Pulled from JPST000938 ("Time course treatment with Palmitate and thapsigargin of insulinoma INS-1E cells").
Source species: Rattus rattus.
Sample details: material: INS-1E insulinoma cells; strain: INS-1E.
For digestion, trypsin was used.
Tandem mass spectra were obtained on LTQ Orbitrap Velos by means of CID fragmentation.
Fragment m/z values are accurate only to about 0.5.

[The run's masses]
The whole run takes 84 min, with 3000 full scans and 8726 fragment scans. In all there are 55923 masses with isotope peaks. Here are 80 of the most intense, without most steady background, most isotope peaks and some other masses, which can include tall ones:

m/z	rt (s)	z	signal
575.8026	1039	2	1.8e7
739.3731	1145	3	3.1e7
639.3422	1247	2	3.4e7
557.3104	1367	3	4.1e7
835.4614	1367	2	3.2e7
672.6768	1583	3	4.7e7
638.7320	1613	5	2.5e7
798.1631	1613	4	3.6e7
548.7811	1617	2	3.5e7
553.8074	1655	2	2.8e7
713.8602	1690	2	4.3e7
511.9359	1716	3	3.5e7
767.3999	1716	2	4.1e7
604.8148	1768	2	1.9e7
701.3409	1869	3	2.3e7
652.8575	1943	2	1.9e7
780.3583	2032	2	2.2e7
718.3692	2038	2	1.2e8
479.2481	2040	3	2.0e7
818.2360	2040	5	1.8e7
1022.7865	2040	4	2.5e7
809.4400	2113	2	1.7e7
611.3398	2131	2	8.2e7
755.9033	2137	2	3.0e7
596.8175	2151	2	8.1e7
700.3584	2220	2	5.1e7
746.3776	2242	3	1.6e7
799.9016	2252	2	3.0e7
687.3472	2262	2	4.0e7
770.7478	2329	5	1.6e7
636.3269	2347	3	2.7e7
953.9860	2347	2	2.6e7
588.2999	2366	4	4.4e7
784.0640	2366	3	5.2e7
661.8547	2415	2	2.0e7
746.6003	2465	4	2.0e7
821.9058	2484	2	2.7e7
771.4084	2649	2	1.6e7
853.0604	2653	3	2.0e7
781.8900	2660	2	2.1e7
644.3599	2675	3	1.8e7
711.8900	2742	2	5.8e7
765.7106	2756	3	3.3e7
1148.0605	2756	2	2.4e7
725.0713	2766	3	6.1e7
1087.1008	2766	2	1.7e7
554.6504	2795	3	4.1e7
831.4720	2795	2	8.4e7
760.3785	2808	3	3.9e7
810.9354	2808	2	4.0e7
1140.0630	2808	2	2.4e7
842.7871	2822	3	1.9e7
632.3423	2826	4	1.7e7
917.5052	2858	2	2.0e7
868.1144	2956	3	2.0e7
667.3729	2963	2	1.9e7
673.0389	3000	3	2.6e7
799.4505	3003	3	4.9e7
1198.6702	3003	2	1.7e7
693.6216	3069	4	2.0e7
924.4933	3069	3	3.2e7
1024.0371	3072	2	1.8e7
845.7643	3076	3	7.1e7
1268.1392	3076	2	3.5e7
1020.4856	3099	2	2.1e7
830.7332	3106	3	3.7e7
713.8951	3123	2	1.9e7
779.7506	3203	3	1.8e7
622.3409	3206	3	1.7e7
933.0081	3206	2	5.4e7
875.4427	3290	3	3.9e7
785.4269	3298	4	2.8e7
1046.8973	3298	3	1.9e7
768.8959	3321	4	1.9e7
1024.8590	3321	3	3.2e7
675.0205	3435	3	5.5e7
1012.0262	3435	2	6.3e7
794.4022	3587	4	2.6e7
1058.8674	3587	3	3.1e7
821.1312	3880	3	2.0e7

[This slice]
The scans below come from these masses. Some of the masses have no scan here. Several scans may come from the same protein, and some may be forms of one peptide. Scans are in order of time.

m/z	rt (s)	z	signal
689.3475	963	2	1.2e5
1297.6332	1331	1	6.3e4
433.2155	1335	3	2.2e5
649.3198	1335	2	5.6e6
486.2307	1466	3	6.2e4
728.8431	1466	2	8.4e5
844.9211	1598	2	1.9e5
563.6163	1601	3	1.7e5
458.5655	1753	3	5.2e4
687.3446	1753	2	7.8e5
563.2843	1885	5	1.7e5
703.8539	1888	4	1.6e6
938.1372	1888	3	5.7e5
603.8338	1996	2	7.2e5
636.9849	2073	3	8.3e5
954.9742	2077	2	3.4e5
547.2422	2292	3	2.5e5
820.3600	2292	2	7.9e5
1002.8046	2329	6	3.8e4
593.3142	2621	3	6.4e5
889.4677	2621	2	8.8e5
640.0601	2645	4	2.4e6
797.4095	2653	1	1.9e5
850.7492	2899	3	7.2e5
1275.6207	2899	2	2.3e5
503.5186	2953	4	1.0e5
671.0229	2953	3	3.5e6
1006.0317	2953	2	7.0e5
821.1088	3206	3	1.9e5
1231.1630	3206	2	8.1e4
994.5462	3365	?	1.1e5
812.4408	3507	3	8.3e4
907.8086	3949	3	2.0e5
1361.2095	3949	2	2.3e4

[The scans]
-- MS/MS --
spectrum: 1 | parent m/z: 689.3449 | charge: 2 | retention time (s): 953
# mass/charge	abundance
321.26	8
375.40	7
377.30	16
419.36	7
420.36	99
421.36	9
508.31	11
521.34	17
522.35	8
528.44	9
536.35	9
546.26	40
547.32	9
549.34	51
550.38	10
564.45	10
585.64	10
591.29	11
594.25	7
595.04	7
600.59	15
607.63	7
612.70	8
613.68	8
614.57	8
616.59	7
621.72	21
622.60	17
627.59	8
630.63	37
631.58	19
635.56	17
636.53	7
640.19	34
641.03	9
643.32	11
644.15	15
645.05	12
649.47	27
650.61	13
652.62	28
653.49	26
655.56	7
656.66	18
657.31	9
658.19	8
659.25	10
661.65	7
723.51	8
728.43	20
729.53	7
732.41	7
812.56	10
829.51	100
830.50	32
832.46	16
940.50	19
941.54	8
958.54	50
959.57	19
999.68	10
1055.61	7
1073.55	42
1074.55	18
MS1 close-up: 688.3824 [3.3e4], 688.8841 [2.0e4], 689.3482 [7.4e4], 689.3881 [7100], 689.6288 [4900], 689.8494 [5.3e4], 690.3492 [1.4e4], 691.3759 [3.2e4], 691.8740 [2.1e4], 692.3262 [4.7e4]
What it could be:
* (itraq8)-DEPGEGSGVAR (confidence 90%)
Peak annotations:
m/z 546.26: y6
m/z 732.41: y8
m/z 829.51: y9
m/z 958.54: y10
m/z 420.36: b1
m/z 549.34: b2
m/z 832.46: b5
m/z 940.50: y10-H2O
m/z 521.34: a2
m/z 421.36: b1 13C
m/z 547.32: y6 13C
m/z 550.38: b2 13C
m/z 830.50: y9 13C
m/z 959.57: y10 13C

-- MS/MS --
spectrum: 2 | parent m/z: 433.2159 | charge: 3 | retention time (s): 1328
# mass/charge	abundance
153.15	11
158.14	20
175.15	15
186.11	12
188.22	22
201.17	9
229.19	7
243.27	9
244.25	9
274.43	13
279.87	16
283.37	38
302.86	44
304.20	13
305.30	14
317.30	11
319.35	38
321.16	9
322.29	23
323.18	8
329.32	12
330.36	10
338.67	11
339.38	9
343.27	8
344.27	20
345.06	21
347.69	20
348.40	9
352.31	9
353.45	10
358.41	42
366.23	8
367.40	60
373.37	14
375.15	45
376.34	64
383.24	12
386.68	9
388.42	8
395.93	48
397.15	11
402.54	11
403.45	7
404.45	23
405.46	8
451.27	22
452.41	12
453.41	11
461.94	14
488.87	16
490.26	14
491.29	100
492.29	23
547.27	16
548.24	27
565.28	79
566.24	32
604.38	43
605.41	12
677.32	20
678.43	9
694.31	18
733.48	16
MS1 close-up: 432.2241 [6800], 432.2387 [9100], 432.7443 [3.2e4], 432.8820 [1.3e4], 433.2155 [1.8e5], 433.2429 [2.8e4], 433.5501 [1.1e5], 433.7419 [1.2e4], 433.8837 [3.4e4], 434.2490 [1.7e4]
What it could be:
* (itraq8)-ADLENEM(ox)R (confidence 99%)
Peak annotations:
m/z 175.15: y1
m/z 322.29: y2
m/z 451.27: y3
m/z 565.28: y4
m/z 283.37: y4(2+)
m/z 694.31: y5
m/z 347.69: y5(2+)
m/z 404.45: y6(2+)
m/z 461.94: y7(2+)
m/z 376.34: b1
m/z 491.29: b2
m/z 604.38: b3
m/z 733.48: b4
m/z 367.40: b4(2+)
m/z 488.87: b6(2+)
m/z 158.14: y1-NH3
m/z 304.20: y2-H2O
m/z 358.41: b4-H2O(2+)
m/z 492.29: b2 13C
m/z 566.24: y4 13C
m/z 605.41: b3 13C

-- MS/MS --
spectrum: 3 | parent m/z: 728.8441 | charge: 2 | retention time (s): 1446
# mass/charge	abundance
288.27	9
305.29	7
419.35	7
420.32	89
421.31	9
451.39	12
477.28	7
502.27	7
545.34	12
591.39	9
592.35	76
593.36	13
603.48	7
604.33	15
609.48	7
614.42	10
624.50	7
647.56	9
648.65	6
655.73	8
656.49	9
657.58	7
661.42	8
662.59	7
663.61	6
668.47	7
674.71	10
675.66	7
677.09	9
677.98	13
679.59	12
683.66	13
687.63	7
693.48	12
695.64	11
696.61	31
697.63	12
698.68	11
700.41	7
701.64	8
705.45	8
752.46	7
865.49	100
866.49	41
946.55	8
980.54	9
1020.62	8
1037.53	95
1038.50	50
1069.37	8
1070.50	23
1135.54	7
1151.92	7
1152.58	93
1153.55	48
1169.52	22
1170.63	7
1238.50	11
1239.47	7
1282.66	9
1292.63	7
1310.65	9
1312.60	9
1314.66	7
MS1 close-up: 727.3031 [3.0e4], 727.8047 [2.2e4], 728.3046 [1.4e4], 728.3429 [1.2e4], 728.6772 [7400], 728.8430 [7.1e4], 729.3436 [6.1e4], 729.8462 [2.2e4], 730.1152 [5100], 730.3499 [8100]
What it could be:
* (itraq8)-DGDC(cam)C(cam)SAVIR (confidence 99%)
Peak annotations:
m/z 288.27: y2
m/z 545.34: y5
m/z 705.45: y6
m/z 865.49: y7
m/z 980.54: y8
m/z 1037.53: y9
m/z 420.32: b1
m/z 477.28: b2
m/z 592.35: b3
m/z 752.46: b4
m/z 1070.50: b7
m/z 1169.52: b8
m/z 1282.66: b9
m/z 1020.62: y9-NH3
m/z 421.31: b1 13C
m/z 593.36: b3 13C
m/z 866.49: y7 13C
m/z 1038.50: y9 13C
m/z 1170.63: b8 13C

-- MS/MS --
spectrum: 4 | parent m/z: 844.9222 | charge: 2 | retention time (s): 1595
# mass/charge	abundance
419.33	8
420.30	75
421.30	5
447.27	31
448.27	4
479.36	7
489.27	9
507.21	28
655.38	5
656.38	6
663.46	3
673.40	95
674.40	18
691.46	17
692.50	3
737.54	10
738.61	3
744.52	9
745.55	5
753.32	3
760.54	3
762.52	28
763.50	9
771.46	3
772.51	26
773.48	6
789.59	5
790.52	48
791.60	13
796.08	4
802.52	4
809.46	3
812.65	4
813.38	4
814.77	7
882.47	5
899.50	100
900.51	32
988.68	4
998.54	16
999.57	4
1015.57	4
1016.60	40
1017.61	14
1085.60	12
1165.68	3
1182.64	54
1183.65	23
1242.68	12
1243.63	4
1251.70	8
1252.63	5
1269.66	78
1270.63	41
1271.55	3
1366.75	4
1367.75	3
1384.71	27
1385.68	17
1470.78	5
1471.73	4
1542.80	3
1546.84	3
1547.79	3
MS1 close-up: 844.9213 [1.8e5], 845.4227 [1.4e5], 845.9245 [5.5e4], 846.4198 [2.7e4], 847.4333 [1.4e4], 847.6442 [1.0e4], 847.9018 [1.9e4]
What it could be:
* (itraq8)-DSPSVPEPEGSQR (confidence 99%)
Peak annotations:
m/z 447.27: y4
m/z 673.40: y6
m/z 802.52: y7
m/z 899.50: y8
m/z 998.54: y9
m/z 1085.60: y10
m/z 1182.64: y11
m/z 1269.66: y12
m/z 420.30: b1
m/z 507.21: b2
m/z 691.46: b4
m/z 790.52: b5
m/z 1016.60: b7
m/z 1242.68: b9
m/z 655.38: y6-H2O
m/z 656.38: y6-NH3
m/z 882.47: y8-NH3
m/z 1165.68: y11-NH3
m/z 1251.70: y12-H2O
m/z 489.27: b2-H2O
m/z 772.51: b5-H2O
m/z 479.36: a2
m/z 663.46: a4
m/z 762.52: a5
m/z 988.68: a7
m/z 421.30: b1 13C
m/z 448.27: y4 13C
m/z 674.40: y6 13C
m/z 692.50: b4 13C
m/z 791.60: b5 13C
m/z 900.51: y8 13C
m/z 1017.61: b7 13C
m/z 1183.65: y11 13C
m/z 1243.63: b9 13C
m/z 1270.63: y12 13C

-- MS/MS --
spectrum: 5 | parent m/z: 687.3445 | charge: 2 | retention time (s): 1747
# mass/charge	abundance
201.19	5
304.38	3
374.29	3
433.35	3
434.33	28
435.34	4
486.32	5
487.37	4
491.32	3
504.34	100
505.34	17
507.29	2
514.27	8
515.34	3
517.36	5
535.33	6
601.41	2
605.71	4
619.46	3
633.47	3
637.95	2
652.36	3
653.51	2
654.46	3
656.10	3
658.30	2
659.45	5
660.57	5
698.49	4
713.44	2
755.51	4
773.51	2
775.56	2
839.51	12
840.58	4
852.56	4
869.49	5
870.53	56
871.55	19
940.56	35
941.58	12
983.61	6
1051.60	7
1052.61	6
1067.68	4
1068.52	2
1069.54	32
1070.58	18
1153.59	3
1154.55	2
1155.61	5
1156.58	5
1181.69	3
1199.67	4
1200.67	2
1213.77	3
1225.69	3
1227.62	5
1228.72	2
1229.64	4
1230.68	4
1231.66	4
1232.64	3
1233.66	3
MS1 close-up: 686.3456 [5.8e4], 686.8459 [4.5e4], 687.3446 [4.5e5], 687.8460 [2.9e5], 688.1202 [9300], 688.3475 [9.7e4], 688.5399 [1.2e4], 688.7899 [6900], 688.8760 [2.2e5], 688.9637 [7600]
What it could be:
* (itraq8)-ETYGDISER (confidence 99%)
Peak annotations:
m/z 304.38: y2
m/z 504.34: y4
m/z 619.46: y5
m/z 839.51: y7
m/z 940.56: y8
m/z 434.33: b1
m/z 535.33: b2
m/z 698.49: b3
m/z 755.51: b4
m/z 870.53: b5
m/z 983.61: b6
m/z 1199.67: b8
m/z 374.29: y3-NH3
m/z 486.32: y4-H2O
m/z 601.41: y5-H2O
m/z 659.45: y6-NH3
m/z 517.36: b2-H2O
m/z 852.56: b5-H2O
m/z 1181.69: b8-H2O
m/z 435.34: b1 13C
m/z 505.34: y4 13C
m/z 840.58: y7 13C
m/z 871.55: b5 13C
m/z 941.58: y8 13C
m/z 1200.67: b8 13C

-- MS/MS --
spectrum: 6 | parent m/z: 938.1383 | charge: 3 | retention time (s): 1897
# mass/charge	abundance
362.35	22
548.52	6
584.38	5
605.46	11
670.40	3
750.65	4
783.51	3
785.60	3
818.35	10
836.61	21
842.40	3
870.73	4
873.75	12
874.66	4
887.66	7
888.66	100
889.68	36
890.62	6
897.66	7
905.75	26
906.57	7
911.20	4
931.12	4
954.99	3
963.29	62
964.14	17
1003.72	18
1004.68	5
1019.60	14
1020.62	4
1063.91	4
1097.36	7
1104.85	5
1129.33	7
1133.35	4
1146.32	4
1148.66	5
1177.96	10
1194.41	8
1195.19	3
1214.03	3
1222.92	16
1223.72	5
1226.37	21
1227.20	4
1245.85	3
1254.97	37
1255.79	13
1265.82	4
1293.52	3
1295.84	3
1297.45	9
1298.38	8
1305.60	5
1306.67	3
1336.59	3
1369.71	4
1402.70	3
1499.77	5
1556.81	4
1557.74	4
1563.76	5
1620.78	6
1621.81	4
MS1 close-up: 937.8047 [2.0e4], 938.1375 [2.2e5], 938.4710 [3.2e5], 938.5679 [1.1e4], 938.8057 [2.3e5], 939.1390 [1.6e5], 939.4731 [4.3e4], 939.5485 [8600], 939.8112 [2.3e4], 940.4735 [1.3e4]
What it could be:
* (itraq8)-GPPPPPGDENREM(ox)DDPSVGPK(itraq8) (confidence 99%)
Peak annotations:
m/z 548.52: y2
m/z 605.46: y3
m/z 888.66: y6
m/z 1003.72: y7
m/z 1265.82: y9
m/z 897.66: y13(2+)
m/z 1129.33: y18(2+)
m/z 1177.96: y19(2+)
m/z 1226.37: y20(2+)
m/z 362.35: b1
m/z 750.65: b5
m/z 1019.60: b8
m/z 1148.66: b9
m/z 905.75: b14(2+)
m/z 963.29: b15(2+)
m/z 1104.85: b18(2+)
m/z 1133.35: b19(2+)
m/z 889.68: y6 13C
m/z 1004.68: y7 13C
m/z 1020.62: b8 13C

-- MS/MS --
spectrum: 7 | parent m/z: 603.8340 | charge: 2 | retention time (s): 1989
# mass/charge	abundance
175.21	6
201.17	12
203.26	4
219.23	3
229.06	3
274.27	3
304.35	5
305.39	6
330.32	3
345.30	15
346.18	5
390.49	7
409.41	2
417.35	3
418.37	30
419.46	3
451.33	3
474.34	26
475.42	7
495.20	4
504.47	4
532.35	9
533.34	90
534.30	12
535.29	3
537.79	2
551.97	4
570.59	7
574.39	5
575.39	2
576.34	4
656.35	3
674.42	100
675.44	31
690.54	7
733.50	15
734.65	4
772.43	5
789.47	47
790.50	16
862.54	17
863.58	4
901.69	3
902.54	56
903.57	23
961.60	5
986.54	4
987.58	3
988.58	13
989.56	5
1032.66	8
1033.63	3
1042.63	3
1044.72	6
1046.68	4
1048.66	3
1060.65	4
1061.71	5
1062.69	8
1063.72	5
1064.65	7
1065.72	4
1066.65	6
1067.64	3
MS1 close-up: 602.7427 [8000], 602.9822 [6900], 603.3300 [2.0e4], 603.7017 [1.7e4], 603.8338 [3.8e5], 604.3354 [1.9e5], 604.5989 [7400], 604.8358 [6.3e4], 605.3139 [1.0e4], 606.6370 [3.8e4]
What it could be:
* (itraq8)-LDAEEVAR (confidence 80%)
Peak annotations:
m/z 175.21: y1
m/z 345.30: y3
m/z 474.34: y4
m/z 674.42: y6
m/z 789.47: y7
m/z 418.37: b1
m/z 533.34: b2
m/z 733.50: b4
m/z 862.54: b5
m/z 961.60: b6
m/z 1032.66: b7
m/z 656.35: y6-H2O
m/z 772.43: y7-NH3
m/z 419.46: b1 13C
m/z 475.42: y4 13C
m/z 534.30: b2 13C
m/z 675.44: y6 13C
m/z 734.65: b4 13C
m/z 790.50: y7 13C
m/z 863.58: b5 13C
m/z 1033.63: b7 13C

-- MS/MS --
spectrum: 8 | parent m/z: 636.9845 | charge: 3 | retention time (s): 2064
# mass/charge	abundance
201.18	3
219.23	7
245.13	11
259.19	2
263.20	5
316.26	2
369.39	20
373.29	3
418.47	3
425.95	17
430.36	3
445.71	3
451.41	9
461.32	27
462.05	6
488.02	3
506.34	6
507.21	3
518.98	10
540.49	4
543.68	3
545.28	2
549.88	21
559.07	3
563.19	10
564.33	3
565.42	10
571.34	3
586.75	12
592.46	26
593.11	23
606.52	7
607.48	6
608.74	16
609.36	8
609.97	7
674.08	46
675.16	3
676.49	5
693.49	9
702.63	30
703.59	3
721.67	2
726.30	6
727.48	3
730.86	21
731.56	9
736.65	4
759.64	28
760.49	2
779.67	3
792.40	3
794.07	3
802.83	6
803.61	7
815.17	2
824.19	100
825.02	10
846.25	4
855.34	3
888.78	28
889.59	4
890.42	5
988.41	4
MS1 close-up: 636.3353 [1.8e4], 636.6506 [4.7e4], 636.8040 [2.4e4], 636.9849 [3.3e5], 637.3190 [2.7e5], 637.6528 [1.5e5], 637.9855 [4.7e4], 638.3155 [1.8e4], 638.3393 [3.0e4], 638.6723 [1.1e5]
What it could be:
* (itraq8)-K(itraq8)LADM(ox)YGGGEED (confidence 99%)
Peak annotations:
m/z 263.20: y2
m/z 506.34: y5
m/z 563.19: y6
m/z 726.30: y7
m/z 988.41: y9
m/z 369.39: b1(2+)
m/z 425.95: b2(2+)
m/z 461.32: b3(2+)
m/z 518.98: b4(2+)
m/z 592.46: b5(2+)
m/z 674.08: b6(2+)
m/z 702.63: b7(2+)
m/z 730.86: b8(2+)
m/z 759.64: b9(2+)
m/z 824.19: b10(2+)
m/z 888.78: b11(2+)
m/z 245.13: y2-H2O
m/z 693.49: b7-H2O(2+)
m/z 507.21: y5 13C
m/z 564.33: y6 13C
m/z 727.48: y7 13C

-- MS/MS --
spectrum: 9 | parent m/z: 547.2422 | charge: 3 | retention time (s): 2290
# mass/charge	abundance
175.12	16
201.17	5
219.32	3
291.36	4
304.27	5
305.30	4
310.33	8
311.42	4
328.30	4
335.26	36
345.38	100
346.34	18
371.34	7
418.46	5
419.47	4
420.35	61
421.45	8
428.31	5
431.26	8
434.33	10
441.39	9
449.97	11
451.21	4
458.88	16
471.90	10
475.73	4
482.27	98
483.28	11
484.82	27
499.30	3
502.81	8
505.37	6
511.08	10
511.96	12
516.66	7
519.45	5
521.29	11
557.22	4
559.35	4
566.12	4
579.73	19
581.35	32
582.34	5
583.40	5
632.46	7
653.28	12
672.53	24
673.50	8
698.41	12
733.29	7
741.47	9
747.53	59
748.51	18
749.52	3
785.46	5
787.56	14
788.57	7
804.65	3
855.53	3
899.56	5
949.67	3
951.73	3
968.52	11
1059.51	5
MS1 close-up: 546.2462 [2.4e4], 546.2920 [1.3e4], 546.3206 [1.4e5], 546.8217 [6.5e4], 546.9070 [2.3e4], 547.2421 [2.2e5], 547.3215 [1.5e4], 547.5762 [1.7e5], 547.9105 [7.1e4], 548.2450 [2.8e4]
What it could be:
* (itraq8)-DYDSNC(cam)VFC(cam)R (confidence 99%)
Peak annotations:
m/z 175.12: y1
m/z 335.26: y2
m/z 482.27: y3
m/z 581.35: y4
m/z 291.36: y4(2+)
m/z 741.47: y5
m/z 371.34: y5(2+)
m/z 855.53: y6
m/z 428.31: y6(2+)
m/z 471.90: y7(2+)
m/z 420.35: b1
m/z 583.40: b2
m/z 698.41: b3
m/z 785.46: b4
m/z 899.56: b5
m/z 1059.51: b6
m/z 579.73: b7(2+)
m/z 653.28: b8(2+)
m/z 441.39: b5-H2O(2+)
m/z 521.29: b6-H2O(2+)
m/z 421.45: b1 13C
m/z 483.28: y3 13C
m/z 582.34: y4 13C

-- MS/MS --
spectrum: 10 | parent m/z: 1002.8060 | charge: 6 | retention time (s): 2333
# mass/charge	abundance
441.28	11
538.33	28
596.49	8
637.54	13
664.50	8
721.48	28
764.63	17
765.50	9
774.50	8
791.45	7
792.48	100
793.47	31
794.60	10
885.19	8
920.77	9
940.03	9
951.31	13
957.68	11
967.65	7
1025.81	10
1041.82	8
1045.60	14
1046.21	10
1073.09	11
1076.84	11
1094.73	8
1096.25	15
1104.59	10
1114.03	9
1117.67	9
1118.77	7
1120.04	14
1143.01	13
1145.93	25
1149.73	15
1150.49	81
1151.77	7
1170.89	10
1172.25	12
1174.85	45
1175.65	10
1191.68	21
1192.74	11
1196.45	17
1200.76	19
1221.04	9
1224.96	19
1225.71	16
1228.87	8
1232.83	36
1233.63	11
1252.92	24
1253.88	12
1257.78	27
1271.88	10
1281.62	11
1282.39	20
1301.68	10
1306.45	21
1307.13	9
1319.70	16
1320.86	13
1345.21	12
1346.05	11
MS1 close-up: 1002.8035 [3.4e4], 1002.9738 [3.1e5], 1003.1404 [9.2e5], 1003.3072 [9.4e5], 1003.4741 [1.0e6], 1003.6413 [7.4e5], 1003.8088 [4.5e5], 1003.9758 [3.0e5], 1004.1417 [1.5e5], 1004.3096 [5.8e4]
What it could be: unidentified

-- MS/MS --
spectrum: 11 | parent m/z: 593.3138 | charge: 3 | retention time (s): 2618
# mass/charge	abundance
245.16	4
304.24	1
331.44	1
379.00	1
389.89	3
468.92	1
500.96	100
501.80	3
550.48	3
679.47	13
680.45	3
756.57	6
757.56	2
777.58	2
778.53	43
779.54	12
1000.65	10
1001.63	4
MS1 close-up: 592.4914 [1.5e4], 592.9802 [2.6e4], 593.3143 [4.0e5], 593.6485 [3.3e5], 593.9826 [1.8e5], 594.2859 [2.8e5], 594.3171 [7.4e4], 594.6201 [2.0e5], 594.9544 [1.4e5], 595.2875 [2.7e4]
What it could be:
* (itraq8)-SDTAVPM(ox)PLLEER (confidence 90%)
Peak annotations:
m/z 304.24: y2
m/z 756.57: y6
m/z 1000.65: y8
m/z 500.96: y8(2+)
m/z 550.48: y9(2+)
m/z 679.47: b4
m/z 778.53: b5
m/z 389.89: b5(2+)
m/z 680.45: b4 13C
m/z 757.56: y6 13C
m/z 779.54: b5 13C
m/z 1001.63: y8 13C

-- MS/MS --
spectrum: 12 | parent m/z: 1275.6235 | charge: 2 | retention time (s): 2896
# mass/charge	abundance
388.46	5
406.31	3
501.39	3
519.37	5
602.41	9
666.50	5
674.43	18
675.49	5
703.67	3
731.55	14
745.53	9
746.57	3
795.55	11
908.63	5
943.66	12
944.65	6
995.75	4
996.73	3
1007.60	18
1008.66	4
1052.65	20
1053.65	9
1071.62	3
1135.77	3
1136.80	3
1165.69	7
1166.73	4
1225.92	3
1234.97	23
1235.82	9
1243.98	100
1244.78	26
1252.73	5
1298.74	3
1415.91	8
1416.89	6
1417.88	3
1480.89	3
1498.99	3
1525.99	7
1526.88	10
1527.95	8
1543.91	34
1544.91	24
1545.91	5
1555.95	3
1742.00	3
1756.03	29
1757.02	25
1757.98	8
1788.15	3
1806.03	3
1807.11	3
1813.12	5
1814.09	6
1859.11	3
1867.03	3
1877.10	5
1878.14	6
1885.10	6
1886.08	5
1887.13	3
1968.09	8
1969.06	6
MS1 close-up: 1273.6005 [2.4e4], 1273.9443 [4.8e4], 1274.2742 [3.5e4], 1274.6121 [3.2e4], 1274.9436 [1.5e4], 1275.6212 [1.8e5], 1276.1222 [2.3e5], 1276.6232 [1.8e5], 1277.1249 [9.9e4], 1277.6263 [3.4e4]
What it could be:
* (itraq8)-TLM(ox)EPDQYSLGSYAPVSESR (confidence 99%)
Peak annotations:
m/z 674.43: y6
m/z 745.53: y7
m/z 908.63: y8
m/z 995.75: y9
m/z 1052.65: y10
m/z 1165.69: y11
m/z 1252.73: y12
m/z 1415.91: y13
m/z 1543.91: y14
m/z 1756.03: y16
m/z 1885.10: y17
m/z 406.31: b1
m/z 519.37: b2
m/z 666.50: b3
m/z 795.55: b4
m/z 1007.60: b6
m/z 1135.77: b7
m/z 1298.74: b8
m/z 1498.99: b10
m/z 1555.95: b11
m/z 1806.03: b13
m/z 1877.10: b14
m/z 1525.99: y14-H2O
m/z 1526.88: y14-NH3
m/z 1867.03: y17-H2O
m/z 501.39: b2-H2O
m/z 1480.89: b10-H2O
m/z 1859.11: b14-H2O
m/z 675.49: y6 13C
m/z 746.57: y7 13C
m/z 996.73: y9 13C
m/z 1008.66: b6 13C
m/z 1053.65: y10 13C
m/z 1166.73: y11 13C
m/z 1416.89: y13 13C
m/z 1527.95: y14-NH3 13C
m/z 1544.91: y14 13C
m/z 1757.02: y16 13C
m/z 1807.11: b13 13C
m/z 1878.14: b14 13C
m/z 1886.08: y17 13C

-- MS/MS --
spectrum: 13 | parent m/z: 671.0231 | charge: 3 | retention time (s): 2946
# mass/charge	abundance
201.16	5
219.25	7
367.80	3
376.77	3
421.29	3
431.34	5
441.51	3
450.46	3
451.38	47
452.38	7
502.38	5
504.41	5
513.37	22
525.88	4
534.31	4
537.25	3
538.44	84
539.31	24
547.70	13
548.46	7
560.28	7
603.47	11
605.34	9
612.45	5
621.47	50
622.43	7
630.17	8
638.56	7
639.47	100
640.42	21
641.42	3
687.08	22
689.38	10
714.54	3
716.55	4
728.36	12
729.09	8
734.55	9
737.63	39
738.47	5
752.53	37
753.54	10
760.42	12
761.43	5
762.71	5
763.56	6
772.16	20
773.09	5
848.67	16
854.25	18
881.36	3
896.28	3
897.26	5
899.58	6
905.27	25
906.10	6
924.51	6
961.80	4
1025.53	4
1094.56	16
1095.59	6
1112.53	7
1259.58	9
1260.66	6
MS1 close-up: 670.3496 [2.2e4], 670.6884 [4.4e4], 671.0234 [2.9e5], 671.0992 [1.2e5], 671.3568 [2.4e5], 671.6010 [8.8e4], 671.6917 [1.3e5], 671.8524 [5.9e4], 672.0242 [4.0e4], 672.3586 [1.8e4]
What it could be:
* (itraq8)-GGDAFGDTSFLTSK(itraq8) (confidence 99%)
Peak annotations:
m/z 451.38: y1
m/z 538.44: y2
m/z 639.47: y3
m/z 752.53: y4
m/z 899.58: y5
m/z 450.46: y5(2+)
m/z 534.31: b3
m/z 605.34: b4
m/z 924.51: b7
m/z 1025.53: b8
m/z 513.37: b8(2+)
m/z 1112.53: b9
m/z 687.08: b11(2+)
m/z 737.63: b12(2+)
m/z 734.55: y4-H2O
m/z 504.41: b8-H2O(2+)
m/z 1094.56: b9-H2O
m/z 728.36: b12-H2O(2+)
m/z 772.16: b13-H2O(2+)
m/z 630.17: b10(2+) or y9(2+)
m/z 1259.58: b10 or y9
m/z 452.38: y1 13C
m/z 539.31: y2 13C
m/z 640.42: y3 13C
m/z 753.54: y4 13C
m/z 1095.59: b9-H2O 13C

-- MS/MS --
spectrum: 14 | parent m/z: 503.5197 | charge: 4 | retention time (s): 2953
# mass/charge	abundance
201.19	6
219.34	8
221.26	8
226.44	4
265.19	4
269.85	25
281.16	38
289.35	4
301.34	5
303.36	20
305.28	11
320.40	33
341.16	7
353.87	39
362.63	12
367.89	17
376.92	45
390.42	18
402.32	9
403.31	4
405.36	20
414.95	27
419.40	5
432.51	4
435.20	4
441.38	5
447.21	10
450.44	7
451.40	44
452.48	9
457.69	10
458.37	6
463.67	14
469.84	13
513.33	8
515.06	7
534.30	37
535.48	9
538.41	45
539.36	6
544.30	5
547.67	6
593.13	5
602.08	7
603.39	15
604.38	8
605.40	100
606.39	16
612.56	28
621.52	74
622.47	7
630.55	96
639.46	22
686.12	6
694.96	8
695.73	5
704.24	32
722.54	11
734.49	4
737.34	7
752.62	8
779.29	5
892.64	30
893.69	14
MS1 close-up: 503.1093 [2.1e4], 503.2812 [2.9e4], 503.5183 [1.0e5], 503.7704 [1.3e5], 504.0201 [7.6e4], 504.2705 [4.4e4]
Same neutral mass as scan 13, at another charge and at about the same time. The peaks in common include that scan's b3, b4, b8(2+), y1, y2, y3, y4 and y5(2+).
What it could be:
* (itraq8)-GGDAFGDTSFLTSK(itraq8) (confidence 99%)
Peak annotations:
m/z 451.40: y1
m/z 538.41: y2
m/z 269.85: y2(2+)
m/z 639.46: y3
m/z 320.40: y3(2+)
m/z 752.62: y4
m/z 450.44: y5(2+)
m/z 544.30: y7(2+)
m/z 602.08: y8(2+)
m/z 704.24: y10(2+)
m/z 419.40: b2
m/z 534.30: b3
m/z 605.40: b4
m/z 303.36: b4(2+)
m/z 513.33: b8(2+)
m/z 694.96: y10-H2O(2+)
m/z 376.92: y4(2+) or b5(2+)
m/z 621.52: b10-H2O(2+) or y9-H2O(2+)
m/z 630.55: y9(2+) or b10(2+)
m/z 452.48: y1 13C
m/z 535.48: b3 13C
m/z 539.36: y2 13C
m/z 606.39: b4 13C

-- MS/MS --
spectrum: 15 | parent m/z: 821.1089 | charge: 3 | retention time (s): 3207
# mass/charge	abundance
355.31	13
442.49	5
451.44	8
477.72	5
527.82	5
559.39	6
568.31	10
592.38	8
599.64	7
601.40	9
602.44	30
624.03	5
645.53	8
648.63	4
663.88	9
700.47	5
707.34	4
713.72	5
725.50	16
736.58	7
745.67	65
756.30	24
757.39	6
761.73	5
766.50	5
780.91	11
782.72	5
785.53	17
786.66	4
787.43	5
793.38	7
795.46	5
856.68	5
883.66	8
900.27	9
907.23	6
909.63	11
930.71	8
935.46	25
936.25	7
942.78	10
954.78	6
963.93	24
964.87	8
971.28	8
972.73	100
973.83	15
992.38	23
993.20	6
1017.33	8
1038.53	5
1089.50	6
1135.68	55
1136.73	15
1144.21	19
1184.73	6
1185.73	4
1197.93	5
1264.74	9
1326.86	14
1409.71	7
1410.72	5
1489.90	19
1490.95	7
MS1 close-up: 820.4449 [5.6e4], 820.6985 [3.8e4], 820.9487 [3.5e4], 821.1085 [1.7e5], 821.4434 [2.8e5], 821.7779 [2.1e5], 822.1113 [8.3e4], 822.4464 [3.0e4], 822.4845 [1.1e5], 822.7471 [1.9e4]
What it could be:
* (itraq8)-ALIPTTAPQEPETYEDIIR (confidence 90%)
Peak annotations:
m/z 645.53: y5
m/z 909.63: y7
m/z 1038.53: y8
m/z 1135.68: y9
m/z 568.31: y9(2+)
m/z 1264.74: y10
m/z 1489.90: y12
m/z 745.67: y12(2+)
m/z 780.91: y13(2+)
m/z 930.71: y16(2+)
m/z 602.44: b3
m/z 972.73: b7
m/z 1197.93: b9
m/z 599.64: b9(2+)
m/z 1326.86: b10
m/z 663.88: b10(2+)
m/z 1144.21: b18(2+)
m/z 559.39: y9-H2O(2+)
m/z 624.03: y10-H2O(2+)
m/z 736.58: y12-H2O(2+)
m/z 782.72: b5-H2O
m/z 883.66: b6-H2O
m/z 954.78: b7-H2O
m/z 900.27: b14-H2O(2+)
m/z 1136.73: y9 13C
m/z 1490.95: y12 13C

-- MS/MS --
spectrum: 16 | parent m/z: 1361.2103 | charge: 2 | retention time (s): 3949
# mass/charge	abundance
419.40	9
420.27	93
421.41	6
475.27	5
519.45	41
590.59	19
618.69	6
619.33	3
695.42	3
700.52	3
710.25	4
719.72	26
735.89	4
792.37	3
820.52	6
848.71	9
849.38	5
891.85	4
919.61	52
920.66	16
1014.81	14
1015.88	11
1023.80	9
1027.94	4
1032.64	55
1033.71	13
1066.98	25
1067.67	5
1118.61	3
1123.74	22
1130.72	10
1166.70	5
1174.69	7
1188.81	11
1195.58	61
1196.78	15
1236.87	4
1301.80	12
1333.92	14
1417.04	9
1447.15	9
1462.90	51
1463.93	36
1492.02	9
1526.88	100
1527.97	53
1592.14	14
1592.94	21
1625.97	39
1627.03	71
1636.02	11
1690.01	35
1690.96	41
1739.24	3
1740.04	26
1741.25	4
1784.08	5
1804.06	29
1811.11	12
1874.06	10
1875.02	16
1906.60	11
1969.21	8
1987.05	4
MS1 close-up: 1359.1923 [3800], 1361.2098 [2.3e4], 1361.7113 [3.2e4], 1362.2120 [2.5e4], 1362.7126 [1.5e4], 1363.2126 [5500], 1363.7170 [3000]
What it could be:
* (itraq8)-DVVTEAIYPEAVTM(ox)FSVNLFR (confidence 99%)
Peak annotations:
m/z 1130.72: y9
m/z 1526.88: y13
m/z 1690.01: y14
m/z 1874.06: y16
m/z 420.27: b1
m/z 519.45: b2
m/z 618.69: b3
m/z 719.72: b4
m/z 848.71: b5
m/z 919.61: b6
m/z 1032.64: b7
m/z 1195.58: b8
m/z 1592.14: b12
m/z 1987.05: b15
m/z 1014.81: b7-H2O
m/z 1969.21: b15-H2O
m/z 590.59: a3
m/z 820.52: a5
m/z 891.85: a6
m/z 421.41: b1 13C
m/z 920.66: b6 13C
m/z 1033.71: b7 13C
m/z 1527.97: y13 13C
m/z 1690.96: y14 13C

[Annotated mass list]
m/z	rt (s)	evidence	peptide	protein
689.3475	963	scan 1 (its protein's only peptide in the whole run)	(itraq8)-DEPGEGSGVAR	Ubr5 (rests on one peptide)
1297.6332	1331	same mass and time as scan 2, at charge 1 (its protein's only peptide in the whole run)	(itraq8)-ADLENEM(ox)R	Gtpbp4 (rests on one peptide)
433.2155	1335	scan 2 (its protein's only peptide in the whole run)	(itraq8)-ADLENEM(ox)R	Gtpbp4 (rests on one peptide)
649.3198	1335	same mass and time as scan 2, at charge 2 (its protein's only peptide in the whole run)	(itraq8)-ADLENEM(ox)R	Gtpbp4 (rests on one peptide)
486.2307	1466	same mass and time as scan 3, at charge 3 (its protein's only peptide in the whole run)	(itraq8)-DGDC(cam)C(cam)SAVIR	Utp20 (rests on one peptide)
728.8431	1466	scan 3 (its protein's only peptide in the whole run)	(itraq8)-DGDC(cam)C(cam)SAVIR	Utp20 (rests on one peptide)
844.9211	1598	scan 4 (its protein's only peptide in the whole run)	(itraq8)-DSPSVPEPEGSQR	Ncapd2 (rests on one peptide)
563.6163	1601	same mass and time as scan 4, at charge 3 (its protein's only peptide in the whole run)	(itraq8)-DSPSVPEPEGSQR	Ncapd2 (rests on one peptide)
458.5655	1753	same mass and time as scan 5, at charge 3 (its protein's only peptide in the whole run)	(itraq8)-ETYGDISER	Galnt4 (rests on one peptide)
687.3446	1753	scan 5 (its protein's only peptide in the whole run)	(itraq8)-ETYGDISER	Galnt4 (rests on one peptide)
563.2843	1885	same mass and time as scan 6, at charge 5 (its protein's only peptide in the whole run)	(itraq8)-GPPPPPGDENREM(ox)DDPSVGPK(itraq8)	Sf3b2 (rests on one peptide)
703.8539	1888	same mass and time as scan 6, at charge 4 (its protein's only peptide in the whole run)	(itraq8)-GPPPPPGDENREM(ox)DDPSVGPK(itraq8)	Sf3b2 (rests on one peptide)
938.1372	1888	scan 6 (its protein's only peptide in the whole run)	(itraq8)-GPPPPPGDENREM(ox)DDPSVGPK(itraq8)	Sf3b2 (rests on one peptide)
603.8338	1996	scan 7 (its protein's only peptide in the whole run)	(itraq8)-LDAEEVAR (uncertain)	Fdxr, if the peptide is right (rests on one peptide)
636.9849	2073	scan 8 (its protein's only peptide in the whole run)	(itraq8)-K(itraq8)LADM(ox)YGGGEED	Cdh1 (rests on one peptide)
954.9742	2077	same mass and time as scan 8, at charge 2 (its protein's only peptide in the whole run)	(itraq8)-K(itraq8)LADM(ox)YGGGEED	Cdh1 (rests on one peptide)
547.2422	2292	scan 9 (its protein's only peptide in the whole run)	(itraq8)-DYDSNC(cam)VFC(cam)R	Hint3 (rests on one peptide)
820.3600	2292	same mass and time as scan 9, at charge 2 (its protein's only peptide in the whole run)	(itraq8)-DYDSNC(cam)VFC(cam)R	Hint3 (rests on one peptide)
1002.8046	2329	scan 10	unassigned	-
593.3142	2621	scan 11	(itraq8)-SDTAVPM(ox)PLLEER	Qng1
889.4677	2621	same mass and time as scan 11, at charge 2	(itraq8)-SDTAVPM(ox)PLLEER	Qng1
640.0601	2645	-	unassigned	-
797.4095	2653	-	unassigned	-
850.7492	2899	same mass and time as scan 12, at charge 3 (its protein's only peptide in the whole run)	(itraq8)-TLM(ox)EPDQYSLGSYAPVSESR	Rapgef2 (rests on one peptide)
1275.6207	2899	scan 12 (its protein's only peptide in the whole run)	(itraq8)-TLM(ox)EPDQYSLGSYAPVSESR	Rapgef2 (rests on one peptide)
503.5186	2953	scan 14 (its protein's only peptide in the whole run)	(itraq8)-GGDAFGDTSFLTSK(itraq8)	Cdc42ep4 (rests on one peptide)
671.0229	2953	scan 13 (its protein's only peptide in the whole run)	(itraq8)-GGDAFGDTSFLTSK(itraq8)	Cdc42ep4 (rests on one peptide)
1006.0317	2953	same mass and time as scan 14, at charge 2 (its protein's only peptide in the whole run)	(itraq8)-GGDAFGDTSFLTSK(itraq8)	Cdc42ep4 (rests on one peptide)
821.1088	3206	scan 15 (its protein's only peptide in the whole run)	(itraq8)-ALIPTTAPQEPETYEDIIR	Ddc (rests on one peptide)
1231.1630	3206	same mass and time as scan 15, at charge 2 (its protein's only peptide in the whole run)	(itraq8)-ALIPTTAPQEPETYEDIIR	Ddc (rests on one peptide)
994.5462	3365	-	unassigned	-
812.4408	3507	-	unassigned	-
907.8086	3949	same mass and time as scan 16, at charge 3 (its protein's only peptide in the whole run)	(itraq8)-DVVTEAIYPEAVTM(ox)FSVNLFR	Ppp2r5d (rests on one peptide)
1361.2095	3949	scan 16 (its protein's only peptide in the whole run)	(itraq8)-DVVTEAIYPEAVTM(ox)FSVNLFR	Ppp2r5d (rests on one peptide)